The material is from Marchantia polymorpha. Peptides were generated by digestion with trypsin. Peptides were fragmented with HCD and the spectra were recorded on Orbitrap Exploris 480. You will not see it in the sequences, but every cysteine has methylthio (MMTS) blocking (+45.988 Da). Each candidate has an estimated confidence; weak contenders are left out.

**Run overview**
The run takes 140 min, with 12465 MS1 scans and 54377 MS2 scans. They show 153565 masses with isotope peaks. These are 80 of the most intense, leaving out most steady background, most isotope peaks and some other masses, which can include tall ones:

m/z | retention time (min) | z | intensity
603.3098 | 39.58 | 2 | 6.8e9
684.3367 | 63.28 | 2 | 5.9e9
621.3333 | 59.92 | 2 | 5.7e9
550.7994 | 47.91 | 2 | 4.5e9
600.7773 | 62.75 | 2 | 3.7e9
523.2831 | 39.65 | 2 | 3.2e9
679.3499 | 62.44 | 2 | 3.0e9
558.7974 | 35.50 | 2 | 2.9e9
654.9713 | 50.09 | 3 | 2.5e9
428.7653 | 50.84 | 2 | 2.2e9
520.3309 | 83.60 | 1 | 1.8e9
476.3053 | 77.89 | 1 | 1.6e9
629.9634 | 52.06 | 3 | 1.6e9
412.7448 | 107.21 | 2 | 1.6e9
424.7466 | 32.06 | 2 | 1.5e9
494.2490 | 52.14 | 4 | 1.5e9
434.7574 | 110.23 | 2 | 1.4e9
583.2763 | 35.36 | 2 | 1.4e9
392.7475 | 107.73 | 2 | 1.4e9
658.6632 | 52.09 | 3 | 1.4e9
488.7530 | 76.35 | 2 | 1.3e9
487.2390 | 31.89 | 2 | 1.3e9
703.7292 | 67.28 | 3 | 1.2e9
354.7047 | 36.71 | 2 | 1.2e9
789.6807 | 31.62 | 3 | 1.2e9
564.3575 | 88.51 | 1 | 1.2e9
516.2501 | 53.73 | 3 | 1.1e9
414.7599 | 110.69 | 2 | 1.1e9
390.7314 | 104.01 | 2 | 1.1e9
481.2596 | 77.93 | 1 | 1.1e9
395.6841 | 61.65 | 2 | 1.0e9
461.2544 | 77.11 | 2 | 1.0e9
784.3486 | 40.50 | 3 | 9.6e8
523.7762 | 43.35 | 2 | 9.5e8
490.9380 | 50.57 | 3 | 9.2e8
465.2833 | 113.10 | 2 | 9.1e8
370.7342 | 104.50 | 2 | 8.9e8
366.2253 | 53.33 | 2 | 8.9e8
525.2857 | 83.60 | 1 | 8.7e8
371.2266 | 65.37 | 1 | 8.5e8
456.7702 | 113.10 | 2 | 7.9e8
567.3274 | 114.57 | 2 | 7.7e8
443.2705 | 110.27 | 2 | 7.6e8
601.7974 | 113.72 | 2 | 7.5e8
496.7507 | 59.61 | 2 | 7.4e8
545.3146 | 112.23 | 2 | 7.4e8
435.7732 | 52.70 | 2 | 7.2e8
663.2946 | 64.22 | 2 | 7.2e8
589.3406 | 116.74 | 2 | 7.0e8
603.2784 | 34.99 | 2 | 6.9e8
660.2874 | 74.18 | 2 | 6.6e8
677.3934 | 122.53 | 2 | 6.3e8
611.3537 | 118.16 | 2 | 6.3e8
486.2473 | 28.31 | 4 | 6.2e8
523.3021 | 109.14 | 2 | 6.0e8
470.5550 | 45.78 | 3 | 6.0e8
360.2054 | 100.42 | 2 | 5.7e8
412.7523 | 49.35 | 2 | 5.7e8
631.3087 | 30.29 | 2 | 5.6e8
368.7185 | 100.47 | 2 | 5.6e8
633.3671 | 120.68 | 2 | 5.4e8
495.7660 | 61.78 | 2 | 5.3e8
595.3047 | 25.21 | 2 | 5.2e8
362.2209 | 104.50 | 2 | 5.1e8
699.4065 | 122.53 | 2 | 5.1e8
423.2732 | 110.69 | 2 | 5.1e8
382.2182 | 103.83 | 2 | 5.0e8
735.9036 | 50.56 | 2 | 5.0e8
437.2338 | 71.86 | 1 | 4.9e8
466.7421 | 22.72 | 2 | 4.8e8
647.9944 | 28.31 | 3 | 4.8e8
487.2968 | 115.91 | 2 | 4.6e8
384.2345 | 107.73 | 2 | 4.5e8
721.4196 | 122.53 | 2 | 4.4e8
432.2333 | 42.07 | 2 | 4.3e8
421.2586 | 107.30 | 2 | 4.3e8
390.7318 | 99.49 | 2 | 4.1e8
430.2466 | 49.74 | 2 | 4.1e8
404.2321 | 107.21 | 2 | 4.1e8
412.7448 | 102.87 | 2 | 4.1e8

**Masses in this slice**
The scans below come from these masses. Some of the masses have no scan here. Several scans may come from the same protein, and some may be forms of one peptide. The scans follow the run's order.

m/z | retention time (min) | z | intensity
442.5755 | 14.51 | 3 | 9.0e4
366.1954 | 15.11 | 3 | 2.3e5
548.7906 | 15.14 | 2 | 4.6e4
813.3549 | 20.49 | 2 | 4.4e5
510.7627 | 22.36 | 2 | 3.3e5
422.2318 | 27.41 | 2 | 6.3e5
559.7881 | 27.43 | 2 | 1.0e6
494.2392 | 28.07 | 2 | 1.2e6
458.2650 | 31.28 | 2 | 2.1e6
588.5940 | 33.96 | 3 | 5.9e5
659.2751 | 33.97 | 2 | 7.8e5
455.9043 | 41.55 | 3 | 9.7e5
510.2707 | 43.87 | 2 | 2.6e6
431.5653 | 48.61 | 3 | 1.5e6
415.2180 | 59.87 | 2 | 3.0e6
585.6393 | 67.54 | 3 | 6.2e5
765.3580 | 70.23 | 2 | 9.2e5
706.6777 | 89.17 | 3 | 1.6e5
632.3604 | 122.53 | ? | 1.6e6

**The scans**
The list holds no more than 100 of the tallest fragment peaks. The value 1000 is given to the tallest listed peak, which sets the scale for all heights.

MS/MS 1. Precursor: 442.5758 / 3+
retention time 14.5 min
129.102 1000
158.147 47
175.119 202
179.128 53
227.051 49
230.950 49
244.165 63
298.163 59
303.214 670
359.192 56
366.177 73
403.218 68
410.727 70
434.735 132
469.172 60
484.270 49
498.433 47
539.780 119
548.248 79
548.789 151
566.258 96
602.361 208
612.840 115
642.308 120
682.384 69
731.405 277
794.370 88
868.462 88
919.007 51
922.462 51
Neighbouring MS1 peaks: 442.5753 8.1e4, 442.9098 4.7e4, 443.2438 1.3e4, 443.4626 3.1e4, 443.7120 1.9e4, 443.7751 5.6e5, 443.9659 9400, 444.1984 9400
Matched peaks:
* 175.119 = y1
* 303.214 = y2
* 602.361 = y5
* 731.405 = y6
* 868.462 = y7
* 434.735 = y7++
* 484.270 = y8++
* 548.789 = y9++
* 612.840 = y10++
* 359.192 = b3
* 298.163 = b5++
* 539.780 = y9-H2O++
* 366.177 = internal EVH
Top candidate: TKEVHEALDKR
Posterior probability: 99%
Source protein: FRIGIDA-like protein (Mp_1g06900, A0AAF6AMD0)

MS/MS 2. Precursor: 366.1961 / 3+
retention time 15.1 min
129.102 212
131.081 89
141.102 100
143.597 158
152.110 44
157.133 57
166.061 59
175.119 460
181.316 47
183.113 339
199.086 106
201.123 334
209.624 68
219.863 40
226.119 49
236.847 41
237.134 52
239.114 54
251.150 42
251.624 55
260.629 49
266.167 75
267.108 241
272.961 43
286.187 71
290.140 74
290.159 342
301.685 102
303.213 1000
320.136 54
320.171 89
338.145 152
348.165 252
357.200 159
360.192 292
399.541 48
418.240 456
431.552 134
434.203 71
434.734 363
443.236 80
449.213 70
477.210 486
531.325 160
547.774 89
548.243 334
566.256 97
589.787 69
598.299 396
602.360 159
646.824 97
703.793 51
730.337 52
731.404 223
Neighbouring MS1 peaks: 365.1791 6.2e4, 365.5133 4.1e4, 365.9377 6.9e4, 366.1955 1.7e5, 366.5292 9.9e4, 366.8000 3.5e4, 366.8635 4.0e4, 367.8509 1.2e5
Against scan 1, this peptide measures about 229.14 Da lighter. Shared peaks include scan 1's y1, y2, y5, y6 and y7++.
Matched peaks:
* 175.119 = y1
* 303.213 = y2
* 152.110 = y2++
* 418.240 = y3
* 209.624 = y3++
* 531.325 = y4
* 266.167 = y4++
* 602.360 = y5
* 301.685 = y5++
* 731.404 = y6
* 434.734 = y7++
* 290.159 = y7+++
* 566.256 = b5
* 286.187 = y2-NH3
* 143.597 = y2-NH3++
* 357.200 = y6-H2O++
* 348.165 = b3-H2O
* 477.210 = b4-H2O
* 548.243 = b5-H2O
* 201.123 = a2
* 360.192 = precursor-H2O+++
* 237.134 = internal VH
* 239.114 = internal HE-CO
* 267.108 = internal HE
* 320.136 = internal HEA-H2O
* 338.145 = internal HEA
Top candidate: EVHEALDKR
Posterior probability: 99%
Source protein: FRIGIDA-like protein (Mp_1g06900, A0AAF6AMD0)

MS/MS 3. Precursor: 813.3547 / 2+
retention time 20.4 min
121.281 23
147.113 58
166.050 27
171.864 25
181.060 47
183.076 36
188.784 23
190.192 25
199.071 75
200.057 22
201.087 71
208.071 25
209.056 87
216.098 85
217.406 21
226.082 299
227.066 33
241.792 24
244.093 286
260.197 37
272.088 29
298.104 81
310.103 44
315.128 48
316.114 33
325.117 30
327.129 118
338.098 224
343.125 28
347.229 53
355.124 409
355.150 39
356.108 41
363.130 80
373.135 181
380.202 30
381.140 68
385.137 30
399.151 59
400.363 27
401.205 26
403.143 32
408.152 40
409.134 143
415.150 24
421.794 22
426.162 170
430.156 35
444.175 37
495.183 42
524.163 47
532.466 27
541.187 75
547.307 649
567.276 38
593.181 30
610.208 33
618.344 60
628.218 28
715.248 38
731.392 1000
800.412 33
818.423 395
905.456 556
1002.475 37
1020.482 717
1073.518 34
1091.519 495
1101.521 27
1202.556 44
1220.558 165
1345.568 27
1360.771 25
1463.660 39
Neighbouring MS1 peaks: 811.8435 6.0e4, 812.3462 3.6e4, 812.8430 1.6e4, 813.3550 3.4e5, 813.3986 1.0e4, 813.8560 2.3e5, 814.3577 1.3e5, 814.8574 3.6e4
Matched peaks: -
Top candidate: unassigned

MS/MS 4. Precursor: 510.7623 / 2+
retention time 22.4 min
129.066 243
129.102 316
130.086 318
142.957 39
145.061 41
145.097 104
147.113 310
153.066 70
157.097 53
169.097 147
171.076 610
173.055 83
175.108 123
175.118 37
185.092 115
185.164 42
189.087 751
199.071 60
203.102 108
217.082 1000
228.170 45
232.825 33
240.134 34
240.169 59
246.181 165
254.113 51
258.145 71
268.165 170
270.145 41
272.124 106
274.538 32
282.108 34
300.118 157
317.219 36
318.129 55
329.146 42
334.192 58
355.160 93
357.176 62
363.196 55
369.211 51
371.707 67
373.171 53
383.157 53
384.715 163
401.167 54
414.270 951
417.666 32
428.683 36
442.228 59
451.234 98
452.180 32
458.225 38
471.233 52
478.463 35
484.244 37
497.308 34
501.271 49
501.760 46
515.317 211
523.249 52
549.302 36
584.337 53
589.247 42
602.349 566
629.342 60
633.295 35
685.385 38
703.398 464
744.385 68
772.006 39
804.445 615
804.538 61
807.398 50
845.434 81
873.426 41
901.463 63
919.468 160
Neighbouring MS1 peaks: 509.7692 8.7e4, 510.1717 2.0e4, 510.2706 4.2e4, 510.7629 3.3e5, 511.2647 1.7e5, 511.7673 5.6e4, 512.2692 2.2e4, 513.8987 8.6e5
Matched peaks:
* 147.113 = y1
* 246.181 = y2
* 317.219 = y3
* 414.270 = y4
* 515.317 = y5
* 602.349 = y6
* 703.398 = y7
* 804.445 = y8
* 919.468 = y9
* 217.082 = b2
* 318.129 = b3
* 129.102 = y1-H2O
* 130.086 = y1-NH3
* 228.170 = y2-H2O
* 497.308 = y5-H2O
* 584.337 = y6-H2O
* 685.385 = y7-H2O
* 901.463 = y9-H2O
* 451.234 = y9-H2O++
* 199.071 = b2-H2O
* 300.118 = b3-H2O
* 401.167 = b4-H2O
* 589.247 = b6-H2O
* 189.087 = a2
* 501.760 = precursor-H2O++
* 169.097 = internal PA
* 175.108 = internal TT-CO
* 185.092 = internal TT-H2O
* 203.102 = internal TT
* 268.165 = internal PAV
* 270.145 = internal TPA
* 357.176 = internal STPA
* 369.211 = internal TPAV
Top candidate: TDTTSTPAVK
Posterior probability: 99%
Source protein: FRIGIDA-like protein (Mp_1g06900, A0AAF6AMD0)

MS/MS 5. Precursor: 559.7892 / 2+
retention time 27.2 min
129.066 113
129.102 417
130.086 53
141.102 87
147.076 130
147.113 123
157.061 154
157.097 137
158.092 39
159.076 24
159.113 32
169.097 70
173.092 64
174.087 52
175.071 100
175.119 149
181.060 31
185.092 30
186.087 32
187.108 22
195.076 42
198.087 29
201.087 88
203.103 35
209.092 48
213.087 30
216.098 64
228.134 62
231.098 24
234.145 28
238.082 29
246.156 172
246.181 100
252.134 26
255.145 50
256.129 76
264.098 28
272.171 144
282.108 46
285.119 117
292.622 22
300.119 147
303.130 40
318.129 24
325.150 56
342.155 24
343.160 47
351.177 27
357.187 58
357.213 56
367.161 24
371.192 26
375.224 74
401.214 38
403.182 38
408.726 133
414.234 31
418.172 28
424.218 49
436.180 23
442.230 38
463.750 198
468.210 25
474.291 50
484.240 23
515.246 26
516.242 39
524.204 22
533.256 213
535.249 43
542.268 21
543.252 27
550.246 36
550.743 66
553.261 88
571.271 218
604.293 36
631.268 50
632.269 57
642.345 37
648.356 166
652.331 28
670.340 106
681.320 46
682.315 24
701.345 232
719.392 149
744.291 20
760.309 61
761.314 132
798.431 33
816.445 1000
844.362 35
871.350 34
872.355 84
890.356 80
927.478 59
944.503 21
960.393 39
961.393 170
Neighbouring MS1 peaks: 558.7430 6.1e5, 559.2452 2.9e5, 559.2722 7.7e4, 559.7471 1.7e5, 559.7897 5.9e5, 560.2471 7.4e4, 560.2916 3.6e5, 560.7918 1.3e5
Matched peaks:
* 147.113 = y1
* 246.181 = y2
* 375.224 = y3
* 474.291 = y4
* 648.356 = y6
* 719.392 = y7
* 816.445 = y8
* 408.726 = y8++
* 944.503 = y9
* 175.071 = b2
* 303.130 = b3
* 129.102 = y1-H2O
* 130.086 = y1-NH3
* 357.213 = y3-H2O
* 798.431 = y8-H2O
* 927.478 = y9-NH3
* 463.750 = y9-H2O++
* 157.061 = b2-H2O
* 285.119 = b3-H2O
* 147.076 = a2
* 256.129 = internal PAS
* 343.160 = internal PASS
* 403.182 = internal SSVE
* 442.230 = internal PASSV
* 571.271 = internal PASSVE
Top candidate: SSQPASSVEVK
Posterior probability: 99%
Source protein: ACB domain-containing protein (AXG93_4101s1150, A0A176VB61)
Further peaks fit a co-eluting peptide: ETSVPAPSDSK/2 at m/z 559.27, with b2 231.098, y2 234.145, b3 318.129, y5 533.256, y6 604.293, y7 701.345

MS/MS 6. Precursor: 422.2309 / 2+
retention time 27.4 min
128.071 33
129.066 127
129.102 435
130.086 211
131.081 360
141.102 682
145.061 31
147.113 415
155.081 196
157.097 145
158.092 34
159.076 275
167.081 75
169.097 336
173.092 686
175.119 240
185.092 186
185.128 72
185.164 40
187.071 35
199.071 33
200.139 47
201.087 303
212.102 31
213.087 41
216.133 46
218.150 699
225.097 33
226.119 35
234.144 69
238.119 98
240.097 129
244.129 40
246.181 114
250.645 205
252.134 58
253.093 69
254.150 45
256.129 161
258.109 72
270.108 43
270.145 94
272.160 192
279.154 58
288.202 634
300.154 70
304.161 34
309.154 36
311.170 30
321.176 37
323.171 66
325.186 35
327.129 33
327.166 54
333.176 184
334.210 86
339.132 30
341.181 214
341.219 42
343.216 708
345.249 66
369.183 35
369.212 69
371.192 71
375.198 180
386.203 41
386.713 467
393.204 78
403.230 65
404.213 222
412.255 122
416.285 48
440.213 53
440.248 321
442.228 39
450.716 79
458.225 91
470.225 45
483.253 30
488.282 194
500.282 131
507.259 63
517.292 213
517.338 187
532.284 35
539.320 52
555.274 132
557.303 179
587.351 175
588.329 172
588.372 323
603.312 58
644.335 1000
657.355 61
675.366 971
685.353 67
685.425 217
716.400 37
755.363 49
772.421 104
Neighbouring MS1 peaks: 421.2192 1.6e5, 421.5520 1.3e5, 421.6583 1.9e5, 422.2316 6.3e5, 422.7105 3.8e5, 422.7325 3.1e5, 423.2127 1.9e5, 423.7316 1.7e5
Matched peaks:
* 147.113 = y1
* 218.150 = y2
* 333.176 = y3
* 404.213 = y4
* 517.292 = y5
* 588.329 = y6
* 675.366 = y7
* 772.421 = y8
* 386.713 = y8++
* 169.097 = b2
* 256.129 = b3
* 327.166 = b4
* 440.248 = b5
* 129.102 = y1-H2O
* 130.086 = y1-NH3
* 200.139 = y2-H2O
* 386.203 = y4-H2O
* 657.355 = y7-H2O
* 238.119 = b3-H2O
* 309.154 = b4-H2O
* 141.102 = a2
* 412.255 = a5
* 254.150 = internal SAL-H2O
* 258.109 = internal ADA
* 272.160 = internal SAL
* 300.154 = internal LAD
* 369.212 = internal PSAL
* 371.192 = internal ALAD
* 555.274 = internal PSALAD
Top candidate: APSALADAK
Posterior probability: 99%
Source protein: C2H2-type domain-containing protein (AXG93_638s1280, A0A176W536)

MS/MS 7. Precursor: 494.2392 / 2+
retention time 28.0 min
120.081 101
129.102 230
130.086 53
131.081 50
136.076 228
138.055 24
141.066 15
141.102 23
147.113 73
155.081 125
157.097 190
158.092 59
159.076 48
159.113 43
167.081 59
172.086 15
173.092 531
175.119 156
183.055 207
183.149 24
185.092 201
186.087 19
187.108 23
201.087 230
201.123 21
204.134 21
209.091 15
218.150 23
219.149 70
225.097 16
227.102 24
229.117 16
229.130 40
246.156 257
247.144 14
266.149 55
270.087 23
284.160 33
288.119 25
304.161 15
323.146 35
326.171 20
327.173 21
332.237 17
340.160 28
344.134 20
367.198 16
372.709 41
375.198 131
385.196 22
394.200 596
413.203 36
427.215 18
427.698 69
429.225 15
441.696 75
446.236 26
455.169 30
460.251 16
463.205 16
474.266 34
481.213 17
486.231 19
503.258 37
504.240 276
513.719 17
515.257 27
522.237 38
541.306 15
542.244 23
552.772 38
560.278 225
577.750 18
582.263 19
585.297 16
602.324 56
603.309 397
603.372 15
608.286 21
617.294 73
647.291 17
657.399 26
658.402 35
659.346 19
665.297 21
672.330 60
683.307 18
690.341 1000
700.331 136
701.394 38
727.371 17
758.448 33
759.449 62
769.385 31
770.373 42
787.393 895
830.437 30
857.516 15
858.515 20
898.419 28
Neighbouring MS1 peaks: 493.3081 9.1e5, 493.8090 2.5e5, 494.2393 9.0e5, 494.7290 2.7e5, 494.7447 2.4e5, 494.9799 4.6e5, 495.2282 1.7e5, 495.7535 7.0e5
Matched peaks:
* 175.119 = y1
* 246.156 = y2
* 375.198 = y3
* 504.240 = y4
* 603.309 = y5
* 690.341 = y6
* 787.393 = y7
* 394.200 = y7++
* 201.087 = b2
* 158.092 = y1-NH3
* 229.130 = y2-NH3
* 486.231 = y4-H2O
* 585.297 = y5-H2O
* 672.330 = y6-H2O
* 769.385 = y7-H2O
* 770.373 = y7-NH3
* 385.196 = y7-H2O++
* 898.419 = y8-H2O
* 173.092 = a2
* 157.097 = internal PS-CO
* 159.113 = internal SV-CO
* 167.081 = internal PS-H2O
* 185.092 = internal PS
* 187.108 = internal SV
* 201.123 = internal VE-CO
* 209.091 = internal EP-H2O
* 227.102 = internal EP
* 229.117 = internal VE
* 266.149 = internal PSV-H2O
* 284.160 = internal PSV
* 413.203 = internal EPSV
* 542.244 = internal PSVEE
Top candidate: AEPSVEEAR
Posterior probability: 99%
Source protein: ACB domain-containing protein (AXG93_4101s1150, A0A176VB61)

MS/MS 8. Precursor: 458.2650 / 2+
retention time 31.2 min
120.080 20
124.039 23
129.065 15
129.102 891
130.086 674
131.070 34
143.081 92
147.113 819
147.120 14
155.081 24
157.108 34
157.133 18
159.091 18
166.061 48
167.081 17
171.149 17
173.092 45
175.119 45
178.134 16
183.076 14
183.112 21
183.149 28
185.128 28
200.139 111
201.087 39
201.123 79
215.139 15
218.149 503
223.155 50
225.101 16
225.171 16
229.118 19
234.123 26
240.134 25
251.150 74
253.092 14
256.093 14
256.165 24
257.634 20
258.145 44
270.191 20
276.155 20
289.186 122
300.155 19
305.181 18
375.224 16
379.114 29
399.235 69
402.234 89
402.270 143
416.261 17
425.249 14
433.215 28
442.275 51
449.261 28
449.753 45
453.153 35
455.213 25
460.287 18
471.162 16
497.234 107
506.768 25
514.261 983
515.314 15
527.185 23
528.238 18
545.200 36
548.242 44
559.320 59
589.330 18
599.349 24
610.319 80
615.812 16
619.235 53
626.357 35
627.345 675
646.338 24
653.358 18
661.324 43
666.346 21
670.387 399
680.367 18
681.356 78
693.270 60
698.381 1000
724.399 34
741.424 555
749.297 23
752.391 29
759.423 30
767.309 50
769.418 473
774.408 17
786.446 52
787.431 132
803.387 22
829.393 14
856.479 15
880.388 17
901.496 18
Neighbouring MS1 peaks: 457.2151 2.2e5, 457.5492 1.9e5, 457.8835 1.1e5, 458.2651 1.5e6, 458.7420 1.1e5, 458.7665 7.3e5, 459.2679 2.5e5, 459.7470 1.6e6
Matched peaks:
* 147.113 = y1
* 218.149 = y2
* 289.186 = y3
* 402.270 = y4
* 646.338 = y6
* 759.423 = y7
* 270.191 = b2
* 399.235 = b3
* 514.261 = b4
* 257.634 = b4++
* 627.345 = b5
* 698.381 = b6
* 769.418 = b7
* 129.102 = y1-H2O
* 130.086 = y1-NH3
* 200.139 = y2-H2O
* 201.123 = y2-NH3
* 497.234 = b4-NH3
* 610.319 = b5-NH3
* 680.367 = b6-H2O
* 681.356 = b6-NH3
* 752.391 = b7-NH3
* 599.349 = a5
* 670.387 = a6
* 741.424 = a7
* 449.261 = precursor-H2O++
* 449.753 = precursor-NH3++
* 157.133 = internal LA-CO
* 185.128 = internal LA
* 229.118 = internal DL
* 300.155 = internal DLA
Top candidate: RLEDLAAK
Posterior probability: 99%
Source protein: FRIGIDA-like protein (Mp_1g06900, A0AAF6AMD0)
Further peaks fit a co-eluting peptide: AAIIDSGNR/2 at m/z 458.75, with b2 143.081, y1 175.119, b3 256.165, y4 433.215, y5 548.242, y6 661.324, y7 774.408

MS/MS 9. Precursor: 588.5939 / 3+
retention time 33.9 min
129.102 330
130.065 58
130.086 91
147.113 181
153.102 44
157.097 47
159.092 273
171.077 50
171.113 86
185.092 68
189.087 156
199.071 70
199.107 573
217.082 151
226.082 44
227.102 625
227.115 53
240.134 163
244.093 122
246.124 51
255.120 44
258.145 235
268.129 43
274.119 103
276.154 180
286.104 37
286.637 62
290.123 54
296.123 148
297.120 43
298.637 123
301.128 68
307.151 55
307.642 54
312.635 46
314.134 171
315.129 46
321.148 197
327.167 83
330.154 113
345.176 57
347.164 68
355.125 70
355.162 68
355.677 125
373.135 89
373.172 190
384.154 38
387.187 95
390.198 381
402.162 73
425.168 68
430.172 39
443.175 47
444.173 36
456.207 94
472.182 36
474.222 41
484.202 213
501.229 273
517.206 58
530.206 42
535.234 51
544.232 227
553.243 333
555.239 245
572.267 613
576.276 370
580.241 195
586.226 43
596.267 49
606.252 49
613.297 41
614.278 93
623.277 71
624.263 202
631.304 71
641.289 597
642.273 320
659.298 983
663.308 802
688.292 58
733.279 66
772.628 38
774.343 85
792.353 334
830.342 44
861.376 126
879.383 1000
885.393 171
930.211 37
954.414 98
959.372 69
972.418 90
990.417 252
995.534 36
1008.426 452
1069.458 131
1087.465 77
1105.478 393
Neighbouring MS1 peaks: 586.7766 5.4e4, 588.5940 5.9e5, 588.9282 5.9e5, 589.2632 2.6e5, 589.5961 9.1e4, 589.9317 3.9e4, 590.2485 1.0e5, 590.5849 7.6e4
Matched peaks:
* 147.113 = y1
* 276.154 = y2
* 390.198 = y3
* 576.276 = y4
* 663.308 = y5
* 792.353 = y6
* 879.383 = y7
* 1008.426 = y8
* 1105.478 = y9
* 553.243 = y9++
* 258.145 = b2
* 387.187 = b3
* 501.229 = b4
* 572.267 = b5
* 286.637 = b5++
* 659.298 = b6
* 330.154 = b6++
* 885.393 = b8
* 972.418 = b9
* 129.102 = y1-H2O
* 130.086 = y1-NH3
* 373.172 = y3-NH3
* 774.343 = y6-H2O
* 861.376 = y7-H2O
* 990.417 = y8-H2O
* 1087.465 = y9-H2O
* 623.277 = y11-H2O++
* 240.134 = b2-H2O
* 185.092 = b3-H2O++
* 484.202 = b4-NH3
* 555.239 = b5-NH3
* 641.289 = b6-H2O
* 642.273 = b6-NH3
* 321.148 = b6-H2O++
* 954.414 = b9-H2O
* 631.304 = a6
* 189.087 = internal ES-CO
* 199.071 = internal ES-H2O
* 199.107 = internal PE-CO
* 217.082 = internal ES
* 226.082 = internal EN-H2O
* 227.102 = internal PE
* 244.093 = internal EN
* 246.124 = internal SW-CO
* 274.119 = internal SW
* 296.123 = internal SPE-H2O
* 297.120 = internal ENA-H2O
* 301.128 = internal WN
* 314.134 = internal SPE
* 315.129 = internal ENA
* 355.125 = internal EEN-H2O
* 373.135 = internal EEN
* 402.162 = internal ENAS
* 430.172 = internal WNE
* 443.175 = internal PESE
* 444.173 = internal EENA
* 517.206 = internal ESWN
* 530.206 = internal PESES
* 159.092 = immonium W
Top candidate: KEENASPESESWNEK
Posterior probability: 99%
Source protein: Uncharacterized protein (AXG93_3037s1010, A0A176WL39)

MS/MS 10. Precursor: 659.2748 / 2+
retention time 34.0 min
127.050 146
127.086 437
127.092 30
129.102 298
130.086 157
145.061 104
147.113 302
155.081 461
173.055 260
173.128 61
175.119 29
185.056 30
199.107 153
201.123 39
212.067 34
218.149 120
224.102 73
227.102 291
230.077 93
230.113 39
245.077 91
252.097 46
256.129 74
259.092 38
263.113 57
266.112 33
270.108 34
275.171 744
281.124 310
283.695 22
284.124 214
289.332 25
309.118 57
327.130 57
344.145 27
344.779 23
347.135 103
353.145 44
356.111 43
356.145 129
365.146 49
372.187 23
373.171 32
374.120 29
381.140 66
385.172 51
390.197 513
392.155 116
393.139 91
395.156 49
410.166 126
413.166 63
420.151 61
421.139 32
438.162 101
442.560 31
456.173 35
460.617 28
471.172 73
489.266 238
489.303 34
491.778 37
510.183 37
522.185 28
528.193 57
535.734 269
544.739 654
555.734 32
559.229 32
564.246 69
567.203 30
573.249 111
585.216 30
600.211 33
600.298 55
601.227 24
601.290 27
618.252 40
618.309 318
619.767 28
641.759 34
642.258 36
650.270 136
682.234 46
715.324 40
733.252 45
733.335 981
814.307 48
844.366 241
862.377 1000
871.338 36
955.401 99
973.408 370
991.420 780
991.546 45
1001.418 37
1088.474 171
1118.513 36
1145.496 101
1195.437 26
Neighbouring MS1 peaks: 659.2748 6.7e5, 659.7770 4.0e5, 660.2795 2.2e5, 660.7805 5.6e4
Matched peaks:
* 147.113 = y1
* 218.149 = y2
* 275.171 = y3
* 390.197 = y4
* 489.266 = y5
* 618.309 = y6
* 733.335 = y7
* 862.377 = y8
* 991.420 = y9
* 1088.474 = y10
* 544.739 = y10++
* 1145.496 = y11
* 573.249 = y11++
* 173.055 = b2
* 230.077 = b3
* 327.130 = b4
* 456.173 = b5
* 585.216 = b6
* 129.102 = y1-H2O
* 130.086 = y1-NH3
* 201.123 = y2-NH3
* 372.187 = y4-H2O
* 373.171 = y4-NH3
* 600.298 = y6-H2O
* 715.324 = y7-H2O
* 844.366 = y8-H2O
* 973.408 = y9-H2O
* 535.734 = y10-H2O++
* 564.246 = y11-H2O++
* 212.067 = b3-H2O
* 309.118 = b4-H2O
* 438.162 = b5-H2O
* 567.203 = b6-H2O
* 682.234 = b7-H2O
* 145.061 = a2
* 650.270 = precursor-H2O++
* 127.086 = internal GP-CO
* 155.081 = internal GP
* 199.107 = internal PE-CO
* 227.102 = internal PE
* 245.077 = internal ED
* 259.092 = internal EE
* 266.112 = internal GPE-H2O
* 270.108 = internal DGP
* 284.124 = internal GPE
* 344.145 = internal DEV
* 356.111 = internal EED-H2O
* 356.145 = internal PEE
* 374.120 = internal EED
* 413.166 = internal GPEE
* 471.172 = internal PEED
* 600.211 = internal PEEDE
Top candidate: GDGPEEDEVDGAK
Posterior probability: 99%
Source protein: Uncharacterized protein (Mp_1g20470, A0AAF6ASA7)

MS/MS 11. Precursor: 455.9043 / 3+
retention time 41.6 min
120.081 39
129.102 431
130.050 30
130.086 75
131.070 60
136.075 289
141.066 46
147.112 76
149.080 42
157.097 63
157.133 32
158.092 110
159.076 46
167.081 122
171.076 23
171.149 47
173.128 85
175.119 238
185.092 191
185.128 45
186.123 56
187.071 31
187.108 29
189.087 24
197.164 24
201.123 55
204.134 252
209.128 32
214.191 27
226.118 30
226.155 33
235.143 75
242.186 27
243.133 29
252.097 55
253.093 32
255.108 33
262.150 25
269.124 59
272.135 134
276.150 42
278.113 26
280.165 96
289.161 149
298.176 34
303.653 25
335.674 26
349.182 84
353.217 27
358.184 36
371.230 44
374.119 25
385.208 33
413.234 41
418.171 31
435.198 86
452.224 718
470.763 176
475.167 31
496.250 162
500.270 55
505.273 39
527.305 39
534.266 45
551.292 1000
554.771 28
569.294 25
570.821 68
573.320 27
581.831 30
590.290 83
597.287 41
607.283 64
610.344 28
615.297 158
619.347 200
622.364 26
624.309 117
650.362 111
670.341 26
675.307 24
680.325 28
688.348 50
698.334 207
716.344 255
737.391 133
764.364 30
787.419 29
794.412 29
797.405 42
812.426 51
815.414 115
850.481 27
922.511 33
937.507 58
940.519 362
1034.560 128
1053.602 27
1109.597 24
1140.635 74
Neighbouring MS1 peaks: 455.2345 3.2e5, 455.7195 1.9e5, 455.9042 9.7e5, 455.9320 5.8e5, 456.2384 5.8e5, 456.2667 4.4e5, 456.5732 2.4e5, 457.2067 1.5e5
Matched peaks:
* 175.119 = y1
* 289.161 = y2
* 452.224 = y3
* 551.292 = y4
* 276.150 = y4++
* 650.362 = y5
* 242.186 = b2
* 371.230 = b3
* 500.270 = b4
* 615.297 = b5
* 716.344 = b6
* 815.414 = b7
* 158.092 = y1-NH3
* 272.135 = y2-NH3
* 435.198 = y3-NH3
* 534.266 = y4-NH3
* 353.217 = b3-H2O
* 597.287 = b5-H2O
* 698.334 = b6-H2O
* 797.405 = b7-H2O
* 214.191 = a2
* 688.348 = a6
* 787.419 = a7
* 173.128 = internal TV-CO
* 201.123 = internal TV
* 243.133 = internal LE
* 278.113 = internal YN
* 374.119 = internal EED
* 475.167 = internal EEDT
* 136.075 = immonium Y
Top candidate: KLEEDTVVYNR
Posterior probability: 99%
Source protein: Uncharacterized protein (Mp_1g20470, A0AAF6ASA7)

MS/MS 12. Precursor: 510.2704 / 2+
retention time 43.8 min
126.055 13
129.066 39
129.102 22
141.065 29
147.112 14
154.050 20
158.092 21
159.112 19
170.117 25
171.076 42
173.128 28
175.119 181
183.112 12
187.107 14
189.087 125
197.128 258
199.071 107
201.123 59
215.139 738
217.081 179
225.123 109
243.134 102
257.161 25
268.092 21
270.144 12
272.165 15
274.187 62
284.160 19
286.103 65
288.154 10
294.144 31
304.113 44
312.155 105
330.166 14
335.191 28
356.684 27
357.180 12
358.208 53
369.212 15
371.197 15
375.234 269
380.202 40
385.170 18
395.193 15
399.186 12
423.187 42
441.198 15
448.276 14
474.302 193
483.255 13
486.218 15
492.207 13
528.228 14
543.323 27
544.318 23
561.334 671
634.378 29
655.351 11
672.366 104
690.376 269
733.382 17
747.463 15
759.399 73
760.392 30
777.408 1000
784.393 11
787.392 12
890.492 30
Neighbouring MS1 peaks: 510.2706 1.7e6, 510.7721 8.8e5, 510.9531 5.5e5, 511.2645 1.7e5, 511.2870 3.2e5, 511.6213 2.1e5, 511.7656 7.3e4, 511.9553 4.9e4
Matched peaks:
* 175.119 = y1
* 274.187 = y2
* 375.234 = y3
* 474.302 = y4
* 561.334 = y5
* 690.376 = y6
* 777.408 = y7
* 890.492 = y8
* 243.134 = b2
* 330.166 = b3
* 158.092 = y1-NH3
* 257.161 = y2-NH3
* 358.208 = y3-NH3
* 543.323 = y5-H2O
* 272.165 = y5-H2O++
* 672.366 = y6-H2O
* 759.399 = y7-H2O
* 380.202 = y7-H2O++
* 225.123 = b2-H2O
* 312.155 = b3-H2O
* 441.198 = b4-H2O
* 528.228 = b5-H2O
* 215.139 = a2
* 159.112 = internal SV-CO
* 173.128 = internal LS-CO
* 183.112 = internal LS-H2O
* 187.107 = internal SV
* 189.087 = internal SE-CO
* 199.071 = internal SE-H2O
* 201.123 = internal LS
* 217.081 = internal SE
* 270.144 = internal SVT-H2O
* 286.103 = internal SES-H2O
* 288.154 = internal SVT
* 304.113 = internal SES
Top candidate: ELSESVTVR
Posterior probability: 99%
Source protein: ACB domain-containing protein (AXG93_4101s1150, A0A176VB61)
Further peaks fit a co-eluting peptide: KVQGNQELSVISTK/3 at m/z 510.95, with y1 147.112, y3 335.191, y4 448.276, y6 634.378, b6 655.351, y7 747.463, b7 784.393

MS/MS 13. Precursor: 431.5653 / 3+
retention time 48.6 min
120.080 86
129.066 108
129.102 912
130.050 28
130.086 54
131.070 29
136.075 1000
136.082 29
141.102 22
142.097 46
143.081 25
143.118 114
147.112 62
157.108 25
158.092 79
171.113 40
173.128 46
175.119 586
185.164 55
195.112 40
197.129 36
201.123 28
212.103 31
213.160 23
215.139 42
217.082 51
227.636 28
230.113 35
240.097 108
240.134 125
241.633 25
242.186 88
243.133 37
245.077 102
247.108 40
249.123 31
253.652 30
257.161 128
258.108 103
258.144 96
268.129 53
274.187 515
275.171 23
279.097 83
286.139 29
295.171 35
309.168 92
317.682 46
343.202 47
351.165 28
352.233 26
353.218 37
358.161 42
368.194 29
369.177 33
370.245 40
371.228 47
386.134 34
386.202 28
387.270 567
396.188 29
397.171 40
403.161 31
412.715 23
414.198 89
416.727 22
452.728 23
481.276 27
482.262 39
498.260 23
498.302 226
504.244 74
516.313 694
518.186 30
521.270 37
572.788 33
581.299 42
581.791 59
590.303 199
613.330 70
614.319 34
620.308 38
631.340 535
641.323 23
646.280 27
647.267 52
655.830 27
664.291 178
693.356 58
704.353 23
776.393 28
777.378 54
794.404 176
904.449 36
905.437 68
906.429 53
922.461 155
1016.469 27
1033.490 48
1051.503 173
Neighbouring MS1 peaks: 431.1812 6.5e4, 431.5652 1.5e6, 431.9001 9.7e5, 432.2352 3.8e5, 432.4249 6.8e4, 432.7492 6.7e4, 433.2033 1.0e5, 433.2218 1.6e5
Matched peaks:
* 175.119 = y1
* 274.187 = y2
* 387.270 = y3
* 516.313 = y4
* 631.340 = y5
* 794.404 = y6
* 922.461 = y7
* 1051.503 = y8
* 590.303 = y9++
* 242.186 = b2
* 371.228 = b3
* 777.378 = b6
* 157.108 = y1-H2O
* 158.092 = y1-NH3
* 257.161 = y2-NH3
* 370.245 = y3-NH3
* 498.302 = y4-H2O
* 613.330 = y5-H2O
* 614.319 = y5-NH3
* 776.393 = y6-H2O
* 904.449 = y7-H2O
* 905.437 = y7-NH3
* 452.728 = y7-H2O++
* 1033.490 = y8-H2O
* 581.299 = y9-H2O++
* 581.791 = y9-NH3++
* 353.218 = b3-H2O
* 481.276 = b4-H2O
* 482.262 = b4-NH3
* 241.633 = b4-NH3++
* 185.164 = internal LV-CO
* 213.160 = internal LV
* 215.139 = internal EL-CO
* 217.082 = internal DE-CO
* 230.113 = internal EQ-CO
* 240.097 = internal EQ-H2O
* 240.134 = internal KE-H2O
* 243.133 = internal EL
* 245.077 = internal DE
* 258.108 = internal EQ
* 258.144 = internal KE
* 279.097 = internal YD
* 358.161 = internal DEL
* 368.194 = internal KEQ-H2O
* 386.202 = internal KEQ
* 136.075 = immonium Y
Top candidate: IKEQYDELVR
Posterior probability: 99%
Source protein: Uncharacterized protein (Mp_1g20470, A0AAF6ASA7)

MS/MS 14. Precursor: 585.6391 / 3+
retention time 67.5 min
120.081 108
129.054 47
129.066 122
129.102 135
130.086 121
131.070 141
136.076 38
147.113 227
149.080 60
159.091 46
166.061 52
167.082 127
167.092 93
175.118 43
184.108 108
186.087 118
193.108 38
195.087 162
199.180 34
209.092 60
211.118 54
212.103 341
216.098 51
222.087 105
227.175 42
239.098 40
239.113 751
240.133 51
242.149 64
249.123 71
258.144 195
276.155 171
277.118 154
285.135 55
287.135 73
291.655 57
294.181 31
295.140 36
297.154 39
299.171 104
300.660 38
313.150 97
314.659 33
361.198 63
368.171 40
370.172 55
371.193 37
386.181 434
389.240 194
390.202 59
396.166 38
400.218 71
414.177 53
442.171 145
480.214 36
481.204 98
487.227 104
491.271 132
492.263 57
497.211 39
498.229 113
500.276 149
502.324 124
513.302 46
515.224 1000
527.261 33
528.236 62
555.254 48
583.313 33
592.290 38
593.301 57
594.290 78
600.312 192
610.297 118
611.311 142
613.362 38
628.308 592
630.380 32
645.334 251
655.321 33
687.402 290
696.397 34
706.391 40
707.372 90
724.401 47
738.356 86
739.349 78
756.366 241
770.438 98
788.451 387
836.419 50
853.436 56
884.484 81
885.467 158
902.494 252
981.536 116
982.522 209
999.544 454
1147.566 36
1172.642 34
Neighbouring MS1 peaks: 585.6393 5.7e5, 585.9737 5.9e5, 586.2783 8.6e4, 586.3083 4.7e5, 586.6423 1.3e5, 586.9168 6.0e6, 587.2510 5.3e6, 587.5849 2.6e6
Matched peaks:
* 147.113 = y1
* 276.155 = y2
* 389.240 = y3
* 502.324 = y4
* 630.380 = y5
* 687.402 = y6
* 788.451 = y7
* 902.494 = y8
* 999.544 = y9
* 500.276 = y9++
* 239.113 = b2
* 386.181 = b3
* 515.224 = b4
* 628.308 = b5
* 314.659 = b5++
* 756.366 = b6
* 129.102 = y1-H2O
* 130.086 = y1-NH3
* 258.144 = y2-H2O
* 770.438 = y7-H2O
* 884.484 = y8-H2O
* 885.467 = y8-NH3
* 981.536 = y9-H2O
* 982.522 = y9-NH3
* 491.271 = y9-H2O++
* 368.171 = b3-H2O
* 497.211 = b4-H2O
* 610.297 = b5-H2O
* 738.356 = b6-H2O
* 370.172 = b6-NH3++
* 211.118 = a2
* 487.227 = a4
* 600.312 = a5
* 184.108 = internal PN-CO
* 186.087 = internal GQ
* 199.180 = internal LI-CO
* 212.103 = internal PN
* 216.098 = internal NT
* 227.175 = internal LI
* 242.149 = internal LQ
* 249.123 = internal FE-CO
* 277.118 = internal FE
* 285.135 = internal HF
* 287.135 = internal TGQ
* 295.140 = internal PNT-H2O
* 299.171 = internal GQL
* 313.150 = internal PNT
* 371.193 = internal ELQ
* 390.202 = internal FEL
* 396.166 = internal HFE-H2O
* 400.218 = internal TGQL
* 414.177 = internal HFE
* 498.229 = internal PNTGQ
* 527.261 = internal HFEL
* 611.311 = internal PNTGQL
* 120.081 = immonium F
Top candidate: THFELQPNTGQLIEK
Posterior probability: 99%
Source protein: Uncharacterized protein (Mp_1g20470, A0AAF6ASA7)

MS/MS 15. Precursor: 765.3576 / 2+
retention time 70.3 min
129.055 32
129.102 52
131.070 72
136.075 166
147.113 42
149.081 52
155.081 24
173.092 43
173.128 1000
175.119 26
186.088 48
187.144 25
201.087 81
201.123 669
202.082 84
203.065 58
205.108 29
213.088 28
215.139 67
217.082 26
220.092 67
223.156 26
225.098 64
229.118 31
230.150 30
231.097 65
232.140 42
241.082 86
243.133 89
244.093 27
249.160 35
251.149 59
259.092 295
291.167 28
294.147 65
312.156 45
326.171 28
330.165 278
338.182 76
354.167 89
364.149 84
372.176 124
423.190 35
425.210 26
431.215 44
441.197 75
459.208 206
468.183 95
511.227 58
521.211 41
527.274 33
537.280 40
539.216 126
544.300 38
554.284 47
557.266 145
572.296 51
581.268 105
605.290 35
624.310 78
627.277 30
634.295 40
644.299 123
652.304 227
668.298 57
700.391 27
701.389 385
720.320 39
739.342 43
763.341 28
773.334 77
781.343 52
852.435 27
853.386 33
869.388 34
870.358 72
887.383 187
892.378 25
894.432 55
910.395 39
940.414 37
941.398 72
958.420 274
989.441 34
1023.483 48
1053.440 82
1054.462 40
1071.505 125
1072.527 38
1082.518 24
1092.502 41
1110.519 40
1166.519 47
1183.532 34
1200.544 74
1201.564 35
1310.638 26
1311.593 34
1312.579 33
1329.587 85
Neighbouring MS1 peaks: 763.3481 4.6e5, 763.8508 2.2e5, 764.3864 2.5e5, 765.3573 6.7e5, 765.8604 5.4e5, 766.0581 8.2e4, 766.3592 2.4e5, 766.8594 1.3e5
Matched peaks:
* 220.092 = y2
* 557.266 = y5
* 644.299 = y6
* 773.334 = y7
* 887.383 = y8
* 958.420 = y9
* 1071.505 = y10
* 1200.544 = y11
* 1329.587 = y12
* 201.123 = b2
* 330.165 = b3
* 459.208 = b4
* 572.296 = b5
* 202.082 = y2-H2O
* 203.065 = y2-NH3
* 627.277 = y6-NH3
* 870.358 = y8-NH3
* 940.414 = y9-H2O
* 941.398 = y9-NH3
* 312.156 = b3-H2O
* 441.197 = b4-H2O
* 554.284 = b5-H2O
* 869.388 = b8-NH3
* 1092.502 = b10-H2O
* 173.128 = a2
* 431.215 = a4
* 544.300 = a5
* 186.088 = internal AN
* 215.139 = internal LE-CO
* 217.082 = internal ES
* 223.156 = internal HI-CO
* 225.098 = internal SH
* 231.097 = internal EE-CO
* 241.082 = internal EE-H2O
* 243.133 = internal LE
* 244.093 = internal NE
* 251.149 = internal HI
* 259.092 = internal EE
* 338.182 = internal SHI
* 354.167 = internal LEE-H2O
* 372.176 = internal LEE
* 425.210 = internal SHIS
* 468.183 = internal NESH
Top candidate: SLEELANESHISNS
Posterior probability: 99%
Source protein: Uncharacterized protein (AXG93_3037s1010, A0A176WL39)

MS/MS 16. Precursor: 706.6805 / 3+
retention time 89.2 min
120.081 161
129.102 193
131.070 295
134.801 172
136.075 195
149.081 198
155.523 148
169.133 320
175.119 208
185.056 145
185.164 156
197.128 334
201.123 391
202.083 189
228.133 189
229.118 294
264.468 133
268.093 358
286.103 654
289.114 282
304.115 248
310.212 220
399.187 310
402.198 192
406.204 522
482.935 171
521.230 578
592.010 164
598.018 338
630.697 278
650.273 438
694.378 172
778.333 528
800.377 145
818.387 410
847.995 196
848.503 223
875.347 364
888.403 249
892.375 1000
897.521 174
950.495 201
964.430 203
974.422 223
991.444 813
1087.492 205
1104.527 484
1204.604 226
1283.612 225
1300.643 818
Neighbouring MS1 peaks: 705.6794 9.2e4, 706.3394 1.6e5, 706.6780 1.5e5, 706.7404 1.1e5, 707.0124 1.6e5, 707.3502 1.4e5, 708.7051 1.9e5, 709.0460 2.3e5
Matched peaks:
* 175.119 = y1
* 406.204 = y4
* 521.230 = y5
* 650.273 = y6
* 778.333 = y7
* 892.375 = y8
* 991.444 = y9
* 1104.527 = y10
* 1300.643 = y12
* 304.115 = b3
* 818.387 = b8
* 875.347 = y8-NH3
* 974.422 = y9-NH3
* 1087.492 = y10-NH3
* 1283.612 = y12-NH3
* 185.056 = b2-H2O
* 286.103 = b3-H2O
* 399.187 = b4-H2O
* 800.377 = b8-H2O
* 169.133 = internal PV-CO
* 197.128 = internal PV
* 201.123 = internal LS
* 202.083 = internal SN
* 228.133 = internal NL
* 289.114 = internal SSN
* 310.212 = internal LPV
* 402.198 = internal LSSN
Top candidate: DSTLSSNLPVIVNQEDGSSR
Posterior probability: 99%
Source protein: Uncharacterized protein (AXG93_3037s1010, A0A176WL39)

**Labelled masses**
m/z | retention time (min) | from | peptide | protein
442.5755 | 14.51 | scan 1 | TKEVHEALDKR | FRIGIDA-like protein (A0AAF6AMD0)
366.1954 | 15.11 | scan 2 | EVHEALDKR | FRIGIDA-like protein (A0AAF6AMD0)
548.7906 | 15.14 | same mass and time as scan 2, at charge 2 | EVHEALDKR | FRIGIDA-like protein (A0AAF6AMD0)
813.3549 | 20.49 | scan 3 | unknown | -
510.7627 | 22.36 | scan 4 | TDTTSTPAVK | FRIGIDA-like protein (A0AAF6AMD0)
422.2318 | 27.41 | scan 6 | APSALADAK | C2H2-type domain-containing protein (A0A176W536)
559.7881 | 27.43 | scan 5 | SSQPASSVEVK | ACB domain-containing protein (A0A176VB61)
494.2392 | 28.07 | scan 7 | AEPSVEEAR | ACB domain-containing protein (A0A176VB61)
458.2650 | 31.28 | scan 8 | RLEDLAAK | FRIGIDA-like protein (A0AAF6AMD0)
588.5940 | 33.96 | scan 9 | KEENASPESESWNEK | Uncharacterized protein (A0A176WL39)
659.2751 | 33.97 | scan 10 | GDGPEEDEVDGAK | Uncharacterized protein (A0AAF6ASA7)
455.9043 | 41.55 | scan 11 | KLEEDTVVYNR | Uncharacterized protein (A0AAF6ASA7)
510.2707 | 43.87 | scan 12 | ELSESVTVR | ACB domain-containing protein (A0A176VB61)
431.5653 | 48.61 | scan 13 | IKEQYDELVR | Uncharacterized protein (A0AAF6ASA7)
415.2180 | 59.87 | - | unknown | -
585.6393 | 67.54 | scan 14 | THFELQPNTGQLIEK | Uncharacterized protein (A0AAF6ASA7)
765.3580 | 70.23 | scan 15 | SLEELANESHISNS | Uncharacterized protein (A0A176WL39)
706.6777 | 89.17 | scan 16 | DSTLSSNLPVIVNQEDGSSR | Uncharacterized protein (A0A176WL39)
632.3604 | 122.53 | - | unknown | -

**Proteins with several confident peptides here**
- Scans 1, 2, 4 and 8: 4 peptides of FRIGIDA-like protein (Mp_1g06900, A0AAF6AMD0). These scans cover residues 61-68, 76-86 and 211-220 of its 654 residues.
- Scans 5, 7 and 12: 3 peptides of ACB domain-containing protein (AXG93_4101s1150, A0A176VB61). These scans cover residues 188-198, 203-211 and 357-365 of its 770 residues.
- Scans 9, 15 and 16: 3 peptides of Uncharacterized protein (AXG93_3037s1010, A0A176WL39). These scans cover residues 597-616, 635-649 and 1077-1090 of its 1090 residues.
- Scans 10, 11, 13 and 14: 4 peptides of Uncharacterized protein (Mp_1g20470, A0AAF6ASA7). These scans cover residues 620-632, 717-726, 794-804 and 824-838 of its 874 residues.